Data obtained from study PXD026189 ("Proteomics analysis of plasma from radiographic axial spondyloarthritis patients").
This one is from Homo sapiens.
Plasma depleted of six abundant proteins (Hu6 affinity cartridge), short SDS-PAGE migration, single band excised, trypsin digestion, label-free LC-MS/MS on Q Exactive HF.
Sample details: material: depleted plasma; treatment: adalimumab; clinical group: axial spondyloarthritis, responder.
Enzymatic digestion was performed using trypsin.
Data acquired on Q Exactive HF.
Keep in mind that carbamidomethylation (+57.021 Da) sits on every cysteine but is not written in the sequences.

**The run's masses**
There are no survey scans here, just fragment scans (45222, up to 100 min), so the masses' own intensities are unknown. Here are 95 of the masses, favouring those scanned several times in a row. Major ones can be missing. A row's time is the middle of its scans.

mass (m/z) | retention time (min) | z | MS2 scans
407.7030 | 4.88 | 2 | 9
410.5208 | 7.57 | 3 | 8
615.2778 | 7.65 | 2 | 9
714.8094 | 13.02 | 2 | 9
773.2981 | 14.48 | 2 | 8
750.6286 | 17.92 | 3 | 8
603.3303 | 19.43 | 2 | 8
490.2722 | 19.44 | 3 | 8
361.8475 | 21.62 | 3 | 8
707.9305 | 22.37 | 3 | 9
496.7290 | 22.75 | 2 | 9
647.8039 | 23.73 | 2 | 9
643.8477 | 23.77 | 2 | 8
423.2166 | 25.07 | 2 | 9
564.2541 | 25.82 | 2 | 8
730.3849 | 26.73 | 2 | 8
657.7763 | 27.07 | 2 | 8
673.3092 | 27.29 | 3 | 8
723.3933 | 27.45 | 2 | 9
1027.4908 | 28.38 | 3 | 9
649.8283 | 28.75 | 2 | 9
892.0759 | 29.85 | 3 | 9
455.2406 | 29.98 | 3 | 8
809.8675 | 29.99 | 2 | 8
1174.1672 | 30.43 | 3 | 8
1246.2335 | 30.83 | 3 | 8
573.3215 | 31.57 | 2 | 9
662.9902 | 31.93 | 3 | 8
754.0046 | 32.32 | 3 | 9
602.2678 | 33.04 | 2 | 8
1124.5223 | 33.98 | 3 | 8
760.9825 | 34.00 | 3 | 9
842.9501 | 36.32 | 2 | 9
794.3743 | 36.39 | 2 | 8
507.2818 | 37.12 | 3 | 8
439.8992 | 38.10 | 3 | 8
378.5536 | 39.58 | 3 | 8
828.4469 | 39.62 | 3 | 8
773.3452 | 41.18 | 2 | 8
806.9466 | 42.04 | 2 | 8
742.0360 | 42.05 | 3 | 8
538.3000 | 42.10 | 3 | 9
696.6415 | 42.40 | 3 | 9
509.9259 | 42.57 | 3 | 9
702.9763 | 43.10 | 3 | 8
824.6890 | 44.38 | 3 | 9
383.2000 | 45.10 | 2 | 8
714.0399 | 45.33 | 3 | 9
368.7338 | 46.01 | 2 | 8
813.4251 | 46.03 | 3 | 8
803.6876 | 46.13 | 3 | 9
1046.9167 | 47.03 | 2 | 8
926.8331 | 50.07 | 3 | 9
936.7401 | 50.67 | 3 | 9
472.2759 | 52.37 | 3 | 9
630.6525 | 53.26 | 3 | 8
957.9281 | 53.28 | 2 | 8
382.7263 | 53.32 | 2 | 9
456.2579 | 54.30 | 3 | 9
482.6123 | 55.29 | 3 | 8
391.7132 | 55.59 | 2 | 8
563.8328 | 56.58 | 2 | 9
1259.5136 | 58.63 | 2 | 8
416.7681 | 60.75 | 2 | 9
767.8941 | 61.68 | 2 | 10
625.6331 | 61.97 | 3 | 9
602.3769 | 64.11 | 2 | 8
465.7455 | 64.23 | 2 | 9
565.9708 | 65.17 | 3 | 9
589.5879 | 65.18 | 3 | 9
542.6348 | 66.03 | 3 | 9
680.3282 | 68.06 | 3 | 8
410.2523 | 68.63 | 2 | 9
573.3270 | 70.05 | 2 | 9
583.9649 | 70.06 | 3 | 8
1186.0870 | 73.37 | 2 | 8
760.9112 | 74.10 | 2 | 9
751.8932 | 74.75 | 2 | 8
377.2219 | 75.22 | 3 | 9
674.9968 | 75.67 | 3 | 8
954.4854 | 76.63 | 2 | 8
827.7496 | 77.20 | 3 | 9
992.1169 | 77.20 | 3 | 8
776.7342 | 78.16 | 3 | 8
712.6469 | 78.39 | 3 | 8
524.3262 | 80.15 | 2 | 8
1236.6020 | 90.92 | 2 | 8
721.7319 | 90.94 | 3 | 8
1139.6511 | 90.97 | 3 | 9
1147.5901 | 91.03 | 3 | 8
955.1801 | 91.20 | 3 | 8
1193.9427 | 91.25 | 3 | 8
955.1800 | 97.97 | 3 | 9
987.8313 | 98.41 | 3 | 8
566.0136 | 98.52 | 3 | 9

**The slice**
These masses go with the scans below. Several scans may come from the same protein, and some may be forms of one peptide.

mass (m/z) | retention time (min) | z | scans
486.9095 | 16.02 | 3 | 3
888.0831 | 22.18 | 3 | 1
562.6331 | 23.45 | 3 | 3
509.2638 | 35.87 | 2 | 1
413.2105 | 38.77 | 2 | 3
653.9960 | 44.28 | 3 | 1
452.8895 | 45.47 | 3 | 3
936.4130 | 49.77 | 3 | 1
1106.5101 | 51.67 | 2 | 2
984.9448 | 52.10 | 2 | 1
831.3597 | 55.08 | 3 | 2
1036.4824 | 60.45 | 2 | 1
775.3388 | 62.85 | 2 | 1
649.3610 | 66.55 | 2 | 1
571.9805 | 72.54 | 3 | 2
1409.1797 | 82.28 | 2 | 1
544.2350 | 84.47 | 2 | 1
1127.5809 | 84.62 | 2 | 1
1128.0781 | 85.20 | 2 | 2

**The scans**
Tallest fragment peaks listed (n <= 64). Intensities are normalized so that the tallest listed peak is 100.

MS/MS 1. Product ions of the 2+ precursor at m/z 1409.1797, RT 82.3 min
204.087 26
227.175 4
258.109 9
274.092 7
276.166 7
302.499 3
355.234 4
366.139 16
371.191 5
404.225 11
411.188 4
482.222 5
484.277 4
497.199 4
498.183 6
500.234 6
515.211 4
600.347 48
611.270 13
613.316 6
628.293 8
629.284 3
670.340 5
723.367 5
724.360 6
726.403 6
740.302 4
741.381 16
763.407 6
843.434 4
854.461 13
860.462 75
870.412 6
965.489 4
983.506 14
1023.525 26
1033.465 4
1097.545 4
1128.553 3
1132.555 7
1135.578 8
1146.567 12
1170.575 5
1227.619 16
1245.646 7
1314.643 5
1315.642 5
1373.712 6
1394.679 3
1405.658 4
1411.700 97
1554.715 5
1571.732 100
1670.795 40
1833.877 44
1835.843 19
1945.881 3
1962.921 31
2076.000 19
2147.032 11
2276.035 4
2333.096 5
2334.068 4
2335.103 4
Annotation:
y2: 276.166
y3: 404.225
y5: 600.347
y6: 763.407
y7: 860.462
y8: 1023.525
y10: 1227.619
y11: 1314.643
y12: 1411.700
y13: 1571.732
y14: 1670.795
y15: 1833.877
y16: 1962.921
y17: 2076.000
y18: 2147.032
y20: 2333.096
b2: 227.175
b3: 355.234
b4: 484.277
b6: 670.340
b7: 741.381
b8: 854.461
b9: 983.506
b10: 1146.567
b11: 1245.646
b12: 1405.658
y7-NH3: 843.434
y12-NH3: 1394.679
y13-NH3: 1554.715
y16-NH3: 1945.881
b7-H2O: 723.367
b7-NH3: 724.360
b9-H2O: 965.489
b10-H2O: 1128.553
QE internal: 258.109
LQE internal: 371.191
y11+i: 1315.642
Shortlist:
1) LLQEGQ(+0.98)ALEYVCPSGFYPYPVQTR isolated at M+1 (prob. 0.90)

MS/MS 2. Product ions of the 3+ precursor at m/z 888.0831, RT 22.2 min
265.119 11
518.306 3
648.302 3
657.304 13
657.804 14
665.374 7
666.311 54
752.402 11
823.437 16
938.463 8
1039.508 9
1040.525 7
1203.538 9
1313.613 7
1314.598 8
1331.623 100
Annotation: no assignments
Shortlist: no confident match

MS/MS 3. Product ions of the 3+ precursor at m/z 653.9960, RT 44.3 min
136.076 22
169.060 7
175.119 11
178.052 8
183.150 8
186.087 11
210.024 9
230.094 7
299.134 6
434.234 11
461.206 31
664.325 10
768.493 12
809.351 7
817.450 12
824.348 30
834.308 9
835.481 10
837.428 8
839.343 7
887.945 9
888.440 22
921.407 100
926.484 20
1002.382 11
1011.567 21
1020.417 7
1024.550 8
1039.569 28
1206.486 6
Annotation:
y1: 175.119
y4: 434.234
y6: 664.325
y7: 824.348
y8: 921.407
y8²⁺: 461.206
y14²⁺: 837.428
y15²⁺: 887.945
b2: 186.087
b8: 926.484
b9: 1039.569
b2-NH3: 169.060
Shortlist:
1) GQTIRPICLPCTEGTTR (prob. 0.99)

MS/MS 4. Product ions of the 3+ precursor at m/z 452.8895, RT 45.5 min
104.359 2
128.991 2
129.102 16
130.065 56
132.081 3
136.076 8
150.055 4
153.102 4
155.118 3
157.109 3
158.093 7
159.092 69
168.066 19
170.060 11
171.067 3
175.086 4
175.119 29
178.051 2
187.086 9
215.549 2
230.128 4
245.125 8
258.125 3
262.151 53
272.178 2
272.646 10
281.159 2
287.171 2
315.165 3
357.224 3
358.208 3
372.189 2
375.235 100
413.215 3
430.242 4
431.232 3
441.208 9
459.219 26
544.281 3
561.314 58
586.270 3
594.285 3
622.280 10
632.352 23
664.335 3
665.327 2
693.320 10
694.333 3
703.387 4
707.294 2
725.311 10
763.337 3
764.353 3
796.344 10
Annotation:
y1: 175.119
y2: 262.151
y3: 375.235
b4: 544.281
b4²⁺: 272.646
y1-H2O: 157.109
y1-NH3: 158.093
y2-NH3: 245.125
y3-H2O: 357.224
y3-NH3: 358.208
Shortlist:
1) RCARHGEDLSR (prob. 0.90)

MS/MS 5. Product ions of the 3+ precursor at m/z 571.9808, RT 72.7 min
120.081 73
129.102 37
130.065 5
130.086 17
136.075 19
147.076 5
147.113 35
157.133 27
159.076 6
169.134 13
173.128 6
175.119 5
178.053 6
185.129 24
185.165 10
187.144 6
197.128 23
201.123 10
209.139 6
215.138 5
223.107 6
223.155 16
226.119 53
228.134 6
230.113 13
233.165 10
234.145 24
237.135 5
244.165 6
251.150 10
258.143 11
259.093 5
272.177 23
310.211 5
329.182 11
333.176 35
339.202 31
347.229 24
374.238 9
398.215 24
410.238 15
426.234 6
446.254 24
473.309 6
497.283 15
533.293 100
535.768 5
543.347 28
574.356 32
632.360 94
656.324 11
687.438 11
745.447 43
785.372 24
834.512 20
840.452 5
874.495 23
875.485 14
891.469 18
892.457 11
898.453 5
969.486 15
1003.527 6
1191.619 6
Annotation:
y1: 147.113
y3: 333.176
y5: 533.293
y6: 632.360
y7: 745.447
y8: 874.495
y9: 1003.527
y11: 1191.619
b2: 185.129
b4: 410.238
b8: 840.452
b9: 969.486
y1-H2O: 129.102
y1-NH3: 130.086
y2-H2O: 258.143
a2: 157.133
QLS internal: 329.182
PQL internal: 339.202
PQLS internal: 426.234
PQLSTE internal: 656.324
Shortlist:
1) IAPQLSTEELVSLGEK (prob. 0.99)

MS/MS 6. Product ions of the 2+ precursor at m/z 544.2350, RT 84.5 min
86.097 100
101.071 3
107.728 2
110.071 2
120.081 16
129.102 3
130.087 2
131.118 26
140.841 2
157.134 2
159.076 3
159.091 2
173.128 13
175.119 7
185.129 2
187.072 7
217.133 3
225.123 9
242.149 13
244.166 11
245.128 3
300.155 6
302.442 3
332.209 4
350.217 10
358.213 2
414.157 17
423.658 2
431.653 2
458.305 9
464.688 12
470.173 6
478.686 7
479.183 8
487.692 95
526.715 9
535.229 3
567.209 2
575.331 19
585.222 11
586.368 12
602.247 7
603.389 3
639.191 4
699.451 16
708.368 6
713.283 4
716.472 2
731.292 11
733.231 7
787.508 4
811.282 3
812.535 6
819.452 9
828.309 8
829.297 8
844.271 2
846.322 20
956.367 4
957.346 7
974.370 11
Annotation:
y5: 602.247
y6: 731.292
y7: 846.322
y8: 974.370
b2: 242.149
b5: 639.191
b8: 956.367
y6-H2O: 713.283
y7-H2O: 828.309
y8-NH3: 957.346
b2-NH3: 225.123
precursor-H2O²⁺: 535.229
L/I immonium: 86.097
Q immonium: 101.071
F immonium: 120.081
Shortlist:
1) LQDEDLGFL and a calcium ion in place of two protons (+37.947 Da), position not fixed by the fragments (prob. 0.90)

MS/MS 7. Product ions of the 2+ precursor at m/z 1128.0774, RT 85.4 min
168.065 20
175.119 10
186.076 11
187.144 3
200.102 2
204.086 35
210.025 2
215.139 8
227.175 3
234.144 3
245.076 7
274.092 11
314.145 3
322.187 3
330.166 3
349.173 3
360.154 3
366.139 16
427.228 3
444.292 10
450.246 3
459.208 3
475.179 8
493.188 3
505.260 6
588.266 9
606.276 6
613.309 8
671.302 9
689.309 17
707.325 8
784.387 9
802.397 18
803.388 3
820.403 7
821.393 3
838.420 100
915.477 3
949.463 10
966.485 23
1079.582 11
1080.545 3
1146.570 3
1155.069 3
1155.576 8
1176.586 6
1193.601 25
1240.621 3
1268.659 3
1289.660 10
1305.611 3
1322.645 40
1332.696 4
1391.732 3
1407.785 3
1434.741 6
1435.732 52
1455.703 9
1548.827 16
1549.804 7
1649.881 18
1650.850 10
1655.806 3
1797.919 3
Annotation:
y1: 175.119
y2: 322.187
y3: 450.246
y4: 613.309
y6: 838.420
y7: 966.485
y9: 1193.601
y10: 1322.645
y11: 1435.732
y12: 1548.827
b2: 215.139
b3: 330.166
b4: 459.208
b5: 606.276
b6: 707.325
b7: 820.403
b10: 1176.586
b11: 1289.660
y6-NH3: 821.393
y10-NH3: 1305.611
b5-H2O: 588.266
b6-H2O: 689.309
b7-H2O: 802.397
b8-H2O: 915.477
a2: 187.144
II internal: 227.175
DE internal: 245.076
Shortlist:
1) TLDEFTIIQ(+0.98)NLQPQYQFR (prob. 0.98)

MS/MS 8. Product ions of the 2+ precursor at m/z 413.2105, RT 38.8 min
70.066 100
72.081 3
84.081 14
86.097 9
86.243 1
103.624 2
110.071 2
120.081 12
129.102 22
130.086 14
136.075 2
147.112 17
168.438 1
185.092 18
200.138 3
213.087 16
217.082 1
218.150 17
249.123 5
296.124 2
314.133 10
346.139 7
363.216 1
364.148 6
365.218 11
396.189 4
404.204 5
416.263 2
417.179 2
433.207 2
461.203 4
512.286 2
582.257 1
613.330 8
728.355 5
Annotation:
y1: 147.112
y2: 218.150
y3: 365.218
y4: 512.286
y5: 613.330
y6: 728.355
b2: 213.087
b3: 314.133
b4: 461.203
y1-H2O: 129.102
y1-NH3: 130.086
y2-H2O: 200.138
b3-H2O: 296.124
a2: 185.092
a4: 433.207
precursor-H2O²⁺: 404.204
DT internal: 217.082
TF internal: 249.123
DTF-H2O internal: 346.139
DTF internal: 364.148
TFF internal: 396.189
P immonium: 70.066
K-NH3 immonium: 84.081
F immonium: 120.081
Shortlist:
1) PDTFFAK (prob. 0.99)

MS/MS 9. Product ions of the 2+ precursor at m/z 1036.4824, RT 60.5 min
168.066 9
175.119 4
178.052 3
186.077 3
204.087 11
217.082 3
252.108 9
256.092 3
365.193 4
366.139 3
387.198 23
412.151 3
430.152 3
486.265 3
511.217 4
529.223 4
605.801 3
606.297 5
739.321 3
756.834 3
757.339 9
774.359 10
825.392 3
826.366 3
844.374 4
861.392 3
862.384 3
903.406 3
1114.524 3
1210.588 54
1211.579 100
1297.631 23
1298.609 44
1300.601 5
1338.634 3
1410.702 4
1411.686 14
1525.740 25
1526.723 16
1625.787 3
Annotation:
y1: 175.119
y3: 387.198
y4: 486.265
y6: 774.359
y7: 903.406
y10: 1210.588
y10²⁺: 605.801
y11: 1297.631
y12: 1410.702
y13: 1525.740
b2: 217.082
b9: 862.384
b13: 1298.609
b3-H2O: 256.092
b5-H2O: 430.152
b6-H2O: 529.223
b8-H2O: 757.339
b9-H2O: 844.374
Shortlist:
1) SEGSSVN(+0.98)LSPPLEQCVPDR (prob. 0.80)
2) SEGSSVNLSPPLEQ(+0.98)CVPDR (prob. 0.05)
Same sequence; the site is what is uncertain.

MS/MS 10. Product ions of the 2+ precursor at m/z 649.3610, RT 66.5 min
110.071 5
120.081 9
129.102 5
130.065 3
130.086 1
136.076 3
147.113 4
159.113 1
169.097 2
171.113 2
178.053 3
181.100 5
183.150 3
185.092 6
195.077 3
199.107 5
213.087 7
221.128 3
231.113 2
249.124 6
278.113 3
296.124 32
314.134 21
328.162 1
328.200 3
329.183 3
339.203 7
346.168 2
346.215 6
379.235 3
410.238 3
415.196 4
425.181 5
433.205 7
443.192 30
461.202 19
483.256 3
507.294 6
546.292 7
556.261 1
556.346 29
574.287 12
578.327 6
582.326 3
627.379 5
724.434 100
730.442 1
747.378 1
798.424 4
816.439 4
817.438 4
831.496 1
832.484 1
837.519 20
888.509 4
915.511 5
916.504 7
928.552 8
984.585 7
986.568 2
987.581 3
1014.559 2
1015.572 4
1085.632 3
Annotation:
y1: 147.113
y5: 556.346
y6: 627.379
y7: 724.434
y8: 837.519
y9: 984.585
y10: 1085.632
b2: 213.087
b3: 314.134
b4: 461.202
b5: 574.287
y1-H2O: 129.102
y1-NH3: 130.086
y3-H2O: 328.200
y3-NH3: 329.183
b2-H2O: 195.077
b3-H2O: 296.124
b4-H2O: 443.192
a2: 185.092
a4: 433.205
a5: 546.292
PA internal: 169.097
PT-CO internal: 171.113
PT internal: 199.107
TF-CO internal: 221.128
TF-H2O internal: 231.113
TF internal: 249.124
PIQ internal: 339.203
IPAP internal: 379.235
APIQ internal: 410.238
PAPIQ internal: 507.294
PAPIQA internal: 578.327
F immonium: 120.081
Shortlist:
1) DPTFIPAPIQAK (prob. 0.99)

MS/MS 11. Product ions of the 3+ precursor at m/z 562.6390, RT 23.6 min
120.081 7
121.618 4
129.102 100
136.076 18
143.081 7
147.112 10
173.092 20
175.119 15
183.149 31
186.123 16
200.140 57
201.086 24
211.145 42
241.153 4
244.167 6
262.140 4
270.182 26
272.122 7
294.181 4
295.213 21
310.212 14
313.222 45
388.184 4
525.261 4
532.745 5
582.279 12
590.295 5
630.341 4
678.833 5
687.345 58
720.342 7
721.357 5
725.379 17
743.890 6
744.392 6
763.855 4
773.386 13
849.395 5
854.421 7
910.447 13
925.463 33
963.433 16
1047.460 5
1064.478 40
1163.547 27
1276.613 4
Annotation:
y1: 175.119
y5: 720.342
y6: 849.395
y7: 963.433
y8: 1064.478
y8²⁺: 532.745
y9: 1163.547
y9²⁺: 582.279
y10: 1276.613
y11²⁺: 687.345
y12²⁺: 743.890
b2: 200.140
b3: 313.222
y8-NH3: 1047.460
y11-NH3²⁺: 678.833
b3-H2O: 295.213
IP-CO internal: 183.149
IP internal: 211.145
PLV internal: 310.212
y12²⁺+i: 744.392
Shortlist:
1) AKIPLVTNEECQKR (prob. 0.99)

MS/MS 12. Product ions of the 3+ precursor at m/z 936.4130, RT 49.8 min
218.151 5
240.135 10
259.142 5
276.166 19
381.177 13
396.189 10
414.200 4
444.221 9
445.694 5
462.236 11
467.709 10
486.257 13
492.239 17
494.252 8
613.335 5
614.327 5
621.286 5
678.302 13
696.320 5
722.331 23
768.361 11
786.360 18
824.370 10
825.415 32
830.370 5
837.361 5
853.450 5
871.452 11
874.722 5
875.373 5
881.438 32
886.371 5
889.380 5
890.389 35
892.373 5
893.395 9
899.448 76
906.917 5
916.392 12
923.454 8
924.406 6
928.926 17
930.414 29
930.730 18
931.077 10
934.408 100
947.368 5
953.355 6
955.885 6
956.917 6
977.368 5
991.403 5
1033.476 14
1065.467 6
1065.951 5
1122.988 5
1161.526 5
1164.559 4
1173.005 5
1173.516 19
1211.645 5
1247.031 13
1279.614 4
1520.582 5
Annotation:
y2: 218.151
y5: 613.335
y7: 825.415
y18²⁺: 1065.467
y19²⁺: 1122.988
y20²⁺: 1173.516
y21²⁺: 1247.031
y23³⁺: 893.395
b4: 462.236
b6: 678.302
b16²⁺: 934.408
b4-H2O: 444.221
b9-H2O: 991.403
precursor-H2O³⁺: 930.414
precursor-NH3³⁺: 930.730
Shortlist:
1) EGKFTDSEN(+0.98)VCQERDADPDTFFAK (prob. 0.55)
2) EGKFTDSENVCQ(+0.98)ERDADPDTFFAK (prob. 0.30)
Same sequence; the site is what is uncertain.

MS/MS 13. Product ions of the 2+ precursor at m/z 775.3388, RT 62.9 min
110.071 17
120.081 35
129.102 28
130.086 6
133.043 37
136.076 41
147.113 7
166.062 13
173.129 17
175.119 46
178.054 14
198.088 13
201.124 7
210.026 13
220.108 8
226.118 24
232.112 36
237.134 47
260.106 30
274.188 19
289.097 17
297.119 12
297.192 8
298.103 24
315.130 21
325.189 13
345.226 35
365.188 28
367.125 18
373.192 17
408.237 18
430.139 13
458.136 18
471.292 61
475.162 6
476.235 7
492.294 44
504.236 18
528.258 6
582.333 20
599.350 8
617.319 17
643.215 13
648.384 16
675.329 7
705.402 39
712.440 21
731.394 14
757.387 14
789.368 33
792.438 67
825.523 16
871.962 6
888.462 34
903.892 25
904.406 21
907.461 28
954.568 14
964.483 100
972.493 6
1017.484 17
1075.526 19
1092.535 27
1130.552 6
Annotation:
y1: 175.119
y2: 274.188
y3: 345.226
y4: 492.294
y6: 648.384
y7: 705.402
y8: 792.438
y9: 907.461
y10: 964.483
y11: 1092.535
b3: 298.103
b4: 458.136
b6: 643.215
y11-NH3: 1075.526
a4: 430.139
DACQ internal: 475.162
F immonium: 120.081
C(cam) immonium: 133.043
Shortlist:
1) (-17.03)-QDACQGDSGGVFAVR (prob. 0.99)

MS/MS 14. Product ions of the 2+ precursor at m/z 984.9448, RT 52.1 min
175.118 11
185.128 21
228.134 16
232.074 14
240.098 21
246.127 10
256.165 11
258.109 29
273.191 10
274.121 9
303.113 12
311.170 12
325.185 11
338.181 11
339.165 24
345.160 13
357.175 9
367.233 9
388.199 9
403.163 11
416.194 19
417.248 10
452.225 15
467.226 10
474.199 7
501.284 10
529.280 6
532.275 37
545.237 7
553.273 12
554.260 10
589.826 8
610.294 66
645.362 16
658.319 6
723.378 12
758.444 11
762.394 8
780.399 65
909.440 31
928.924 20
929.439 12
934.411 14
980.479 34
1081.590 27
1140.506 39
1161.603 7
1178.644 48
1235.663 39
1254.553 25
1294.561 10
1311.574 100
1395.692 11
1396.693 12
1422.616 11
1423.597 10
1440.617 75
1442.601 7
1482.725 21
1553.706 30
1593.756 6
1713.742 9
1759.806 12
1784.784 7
Annotation:
y1: 175.118
y2: 338.181
y3: 452.225
y4: 553.273
y5: 610.294
y6: 723.378
y7: 780.399
y8: 909.440
y9: 980.479
y10: 1140.506
y11: 1254.553
y12: 1311.574
y13: 1440.617
y14: 1553.706
y15: 1713.742
y16: 1784.784
b2: 185.128
b3: 256.165
b4: 416.194
b5: 529.280
b6: 658.319
y7-H2O: 762.394
y13-H2O: 1422.616
y13-NH3: 1423.597
a4: 388.199
a5: 501.284
GLG internal: 228.134
AC internal: 232.074
AEG-H2O internal: 240.098
CL-CO internal: 246.127
AEG internal: 258.109
CL internal: 274.121
AAC internal: 303.113
ACL internal: 345.160
EGLG internal: 357.175
CLE internal: 403.163
ACLE internal: 474.199
Shortlist:
1) LAACLEGNCAEGLGTNYR (prob. 0.99)

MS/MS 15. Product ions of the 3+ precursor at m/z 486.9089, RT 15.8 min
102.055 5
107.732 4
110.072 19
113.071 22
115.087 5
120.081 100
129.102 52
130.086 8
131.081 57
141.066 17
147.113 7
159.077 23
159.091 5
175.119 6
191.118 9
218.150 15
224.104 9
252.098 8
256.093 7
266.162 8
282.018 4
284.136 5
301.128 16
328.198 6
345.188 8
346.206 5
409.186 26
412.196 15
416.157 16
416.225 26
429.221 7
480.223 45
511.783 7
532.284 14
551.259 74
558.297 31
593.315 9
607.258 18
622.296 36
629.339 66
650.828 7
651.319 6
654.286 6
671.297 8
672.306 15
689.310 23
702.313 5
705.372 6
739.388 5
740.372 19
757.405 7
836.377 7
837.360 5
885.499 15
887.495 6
Annotation:
y1: 147.113
y2: 218.150
y3: 346.206
y4: 532.284
y5: 629.339
y6: 757.405
y7: 885.499
y8²⁺: 511.783
y9²⁺: 593.315
y10²⁺: 650.828
b2: 159.077
b6: 702.313
y1-H2O: 129.102
y1-NH3: 130.086
y3-H2O: 328.198
y6-NH3: 740.372
b2-H2O: 141.066
b3-H2O: 256.093
a2: 131.081
QPW internal: 412.196
DYH internal: 416.157
H immonium: 110.072
W immonium: 159.091
Shortlist:
1) GTDYHKQPWQAK (prob. 0.99)

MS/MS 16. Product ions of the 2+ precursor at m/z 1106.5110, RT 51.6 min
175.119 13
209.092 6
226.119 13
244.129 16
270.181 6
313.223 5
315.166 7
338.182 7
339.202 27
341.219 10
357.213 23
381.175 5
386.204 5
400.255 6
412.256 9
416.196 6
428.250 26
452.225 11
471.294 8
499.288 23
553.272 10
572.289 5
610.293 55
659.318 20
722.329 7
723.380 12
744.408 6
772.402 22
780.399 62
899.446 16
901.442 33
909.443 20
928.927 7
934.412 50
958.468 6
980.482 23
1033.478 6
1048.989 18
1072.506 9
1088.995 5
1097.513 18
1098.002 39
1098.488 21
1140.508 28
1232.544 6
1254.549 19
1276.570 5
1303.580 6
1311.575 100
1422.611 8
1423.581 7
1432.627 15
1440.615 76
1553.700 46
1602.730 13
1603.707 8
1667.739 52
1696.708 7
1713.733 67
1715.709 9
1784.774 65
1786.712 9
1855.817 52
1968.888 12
Against scan 14, the neutral mass is about 243.13 Da heavier. Shared peaks include scan 14's y9, y10, y11, y12, y13, y14, y15 and y16. Shifted by that mass: that scan's b2 to 428.250 (b4 here), b3 to 499.288 (b5 here), b4 to 659.318 (b6 here), b5 to 772.402 (b7 here), b6 to 901.442 (b8 here).
Annotation:
y1: 175.119
y2: 338.182
y3: 452.225
y4: 553.272
y5: 610.293
y6: 723.380
y7: 780.399
y8: 909.443
y9: 980.482
y10: 1140.508
y11: 1254.549
y12: 1311.575
y13: 1440.615
y14: 1553.700
y15: 1713.733
y16: 1784.774
y17: 1855.817
y18: 1968.888
y19²⁺: 1048.989
b2: 244.129
b3: 357.213
b4: 428.250
b5: 499.288
b6: 659.318
b7: 772.402
b8: 901.442
b9: 958.468
b10: 1072.506
b11: 1232.544
b12: 1303.580
b13: 1432.627
b15: 1602.730
y13-H2O: 1422.611
y13-NH3: 1423.581
y15-NH3: 1696.708
b2-H2O: 226.119
b3-H2O: 339.202
b18-H2O²⁺: 928.927
a4: 400.255
a5: 471.294
a7: 744.408
precursor-H2O²⁺: 1097.513
precursor-NH3²⁺: 1098.002
KLA internal: 313.223
LGTN internal: 386.204
LAAC internal: 416.196
Shortlist:
1) DKLAACLEGNCAEGLGTNYR (prob. 0.99)

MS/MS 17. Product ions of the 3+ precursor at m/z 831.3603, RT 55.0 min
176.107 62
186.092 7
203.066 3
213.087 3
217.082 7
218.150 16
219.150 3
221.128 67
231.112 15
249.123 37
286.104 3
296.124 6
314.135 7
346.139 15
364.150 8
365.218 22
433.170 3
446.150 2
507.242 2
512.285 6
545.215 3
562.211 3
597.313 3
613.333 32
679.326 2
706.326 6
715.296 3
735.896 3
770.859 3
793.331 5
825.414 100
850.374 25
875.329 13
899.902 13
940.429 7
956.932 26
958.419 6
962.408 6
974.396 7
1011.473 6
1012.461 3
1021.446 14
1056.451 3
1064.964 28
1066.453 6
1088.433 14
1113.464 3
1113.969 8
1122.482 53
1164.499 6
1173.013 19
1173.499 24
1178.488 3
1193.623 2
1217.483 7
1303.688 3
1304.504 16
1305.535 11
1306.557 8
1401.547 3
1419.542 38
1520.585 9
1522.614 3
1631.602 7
Against scan 8, this peptide measures about 1666.65 Da heavier. The peaks in common include that scan's y2, y3, y4 and y5.
Annotation:
y2: 218.150
y3: 365.218
y4: 512.285
y5: 613.333
y7: 825.414
y8: 940.429
y9: 1011.473
y12²⁺: 706.326
y14²⁺: 850.374
y15²⁺: 899.902
y16²⁺: 956.932
y17²⁺: 1021.446
y18²⁺: 1064.964
y19²⁺: 1122.482
y20²⁺: 1173.013
b2: 249.123
b3: 364.150
b7: 793.331
y18-NH3²⁺: 1056.451
y19-H2O²⁺: 1113.464
y19-NH3²⁺: 1113.969
b2-H2O: 231.112
b3-H2O: 346.139
b4-H2O: 433.170
b5-H2O: 562.211
a2: 221.128
DS internal: 203.066
DP internal: 213.087
TD internal: 217.082
PDT-H2O internal: 296.124
PDT internal: 314.135
DSEN internal: 446.150
Shortlist:
1) FTDSENVCQERDADPDTFFAK (prob. 0.99)

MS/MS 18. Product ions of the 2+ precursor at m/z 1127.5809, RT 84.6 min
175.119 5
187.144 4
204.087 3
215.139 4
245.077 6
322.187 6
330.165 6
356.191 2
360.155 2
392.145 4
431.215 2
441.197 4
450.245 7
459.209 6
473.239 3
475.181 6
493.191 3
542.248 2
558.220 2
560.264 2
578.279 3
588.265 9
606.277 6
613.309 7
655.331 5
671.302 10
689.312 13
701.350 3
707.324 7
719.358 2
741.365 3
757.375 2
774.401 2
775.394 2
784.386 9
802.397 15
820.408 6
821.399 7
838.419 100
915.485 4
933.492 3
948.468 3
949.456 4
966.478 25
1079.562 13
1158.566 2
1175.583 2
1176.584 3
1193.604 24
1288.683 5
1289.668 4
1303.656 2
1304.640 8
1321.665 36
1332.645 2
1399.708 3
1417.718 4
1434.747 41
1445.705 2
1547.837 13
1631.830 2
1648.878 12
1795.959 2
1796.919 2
Relative to scan 7, the neutral mass is about 0.99 Da lighter. Shared peaks include scan 7's b7, y1, y2, y3, y4, y6, y7 and y9. Moved by the same mass: scan 7's b10 to 1175.583, b11 to 1288.683, y10 to 1321.665, y11 to 1434.747, y12 to 1547.837.
Annotation:
y1: 175.119
y2: 322.187
y3: 450.245
y4: 613.309
y5: 741.365
y6: 838.419
y7: 966.478
y8: 1079.562
y9: 1193.604
y10: 1321.665
y11: 1434.747
y12: 1547.837
y13: 1648.878
y14: 1795.959
b2: 215.139
b3: 330.165
b4: 459.209
b5: 606.277
b6: 707.324
b7: 820.408
b8: 933.492
b10: 1175.583
b11: 1288.683
y6-NH3: 821.399
y7-NH3: 949.456
y9-NH3: 1176.584
y10-NH3: 1304.640
y11-NH3: 1417.718
b4-H2O: 441.197
b5-H2O: 588.265
b6-H2O: 689.312
b7-H2O: 802.397
b8-H2O: 915.485
b10-NH3: 1158.566
b12-NH3: 1399.708
a2: 187.144
a4: 431.215
a5: 578.279
DE internal: 245.077
IQN internal: 356.191
DEF internal: 392.145
DEFT internal: 493.191
Shortlist:
1) TLDEFTIIQNLQPQYQFR (prob. 0.99)

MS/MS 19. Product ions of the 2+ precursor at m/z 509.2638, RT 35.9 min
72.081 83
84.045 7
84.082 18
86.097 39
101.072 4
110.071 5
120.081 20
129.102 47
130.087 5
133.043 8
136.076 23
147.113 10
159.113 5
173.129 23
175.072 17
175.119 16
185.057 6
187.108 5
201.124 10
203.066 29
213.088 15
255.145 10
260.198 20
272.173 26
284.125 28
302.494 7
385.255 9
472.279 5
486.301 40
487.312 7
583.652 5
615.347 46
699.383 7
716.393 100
Annotation:
y1: 175.119
y2: 272.173
y3: 385.255
y4: 486.301
y5: 615.347
y6: 716.393
b2: 203.066
y2-NH3: 255.145
b2-H2O: 185.057
b3-H2O: 284.125
a2: 175.072
SV-CO internal: 159.113
VT-CO internal: 173.129
SV internal: 187.108
VT internal: 201.124
V immonium: 72.081
E-H2O immonium: 84.045
L/I immonium: 86.097
Shortlist:
1) DSVTETLPR (prob. 0.99)

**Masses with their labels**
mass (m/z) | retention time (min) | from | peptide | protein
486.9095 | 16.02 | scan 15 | GTDYHKQPWQAK | CFB
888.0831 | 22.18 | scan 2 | unassigned | -
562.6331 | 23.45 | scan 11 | AKIPLVTNEECQKR | F11
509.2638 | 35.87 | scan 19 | DSVTETLPR | F11
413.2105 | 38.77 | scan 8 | PDTFFAK | AFM
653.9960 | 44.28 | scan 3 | GQTIRPICLPCTEGTTR | CFB
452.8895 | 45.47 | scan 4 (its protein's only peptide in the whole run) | RCARHGEDLSR | TRIM58 (rests on one peptide)
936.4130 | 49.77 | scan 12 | EGKFTDSEN(+0.98)VCQERDADPDTFFAK (uncertain) | AFM, if the peptide is right
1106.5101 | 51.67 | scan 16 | DKLAACLEGNCAEGLGTNYR | F2
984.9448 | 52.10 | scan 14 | LAACLEGNCAEGLGTNYR | F2
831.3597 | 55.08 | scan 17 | FTDSENVCQERDADPDTFFAK | AFM
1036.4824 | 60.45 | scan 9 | SEGSSVN(+0.98)LSPPLEQCVPDR (site uncertain) | F2
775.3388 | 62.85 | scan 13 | (-17.03)-QDACQGDSGGVFAVR | C1R
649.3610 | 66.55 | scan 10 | DPTFIPAPIQAK | AGT
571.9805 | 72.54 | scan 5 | IAPQLSTEELVSLGEK | AFM
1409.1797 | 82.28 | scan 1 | LLQEGQ(+0.98)ALEYVCPSGFYPYPVQTR isolated at M+1 | CFB
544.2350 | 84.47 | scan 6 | LQDEDLGFL and a calcium ion in place of two protons (+37.947 Da), position not fixed by the fragments | CFB
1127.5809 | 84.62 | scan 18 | TLDEFTIIQNLQPQYQFR | C1R
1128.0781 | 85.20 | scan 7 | TLDEFTIIQ(+0.98)NLQPQYQFR | C1R

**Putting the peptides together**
- Scans 1, 3, 6 and 15: 4 peptides of Complement factor B (CFB, P00751). These scans cover residues 51-74, 487-498, 589-605 and 756-764 of its 764 residues.
- Scans 5, 8 and 17: 3 peptides of Afamin (AFM, P43652). These scans cover residues 333-353 and 438-453 of its 599 residues. Scan 12 may belong here too.
- Scans 7, 13 and 18: 2 peptides of Complement C1r subcomponent (C1R, P00736). These scans cover residues 314-331 and 647-661 of its 705 residues.
- Scans 9, 14 and 16: 3 peptides of Prothrombin (F2, P00734). These scans cover residues 98-117 and 199-217 of its 622 residues.
- Scans 11 and 19: 2 peptides of Coagulation factor XI (F11, P03951). These scans cover residues 80-88 and 535-548 of its 625 residues.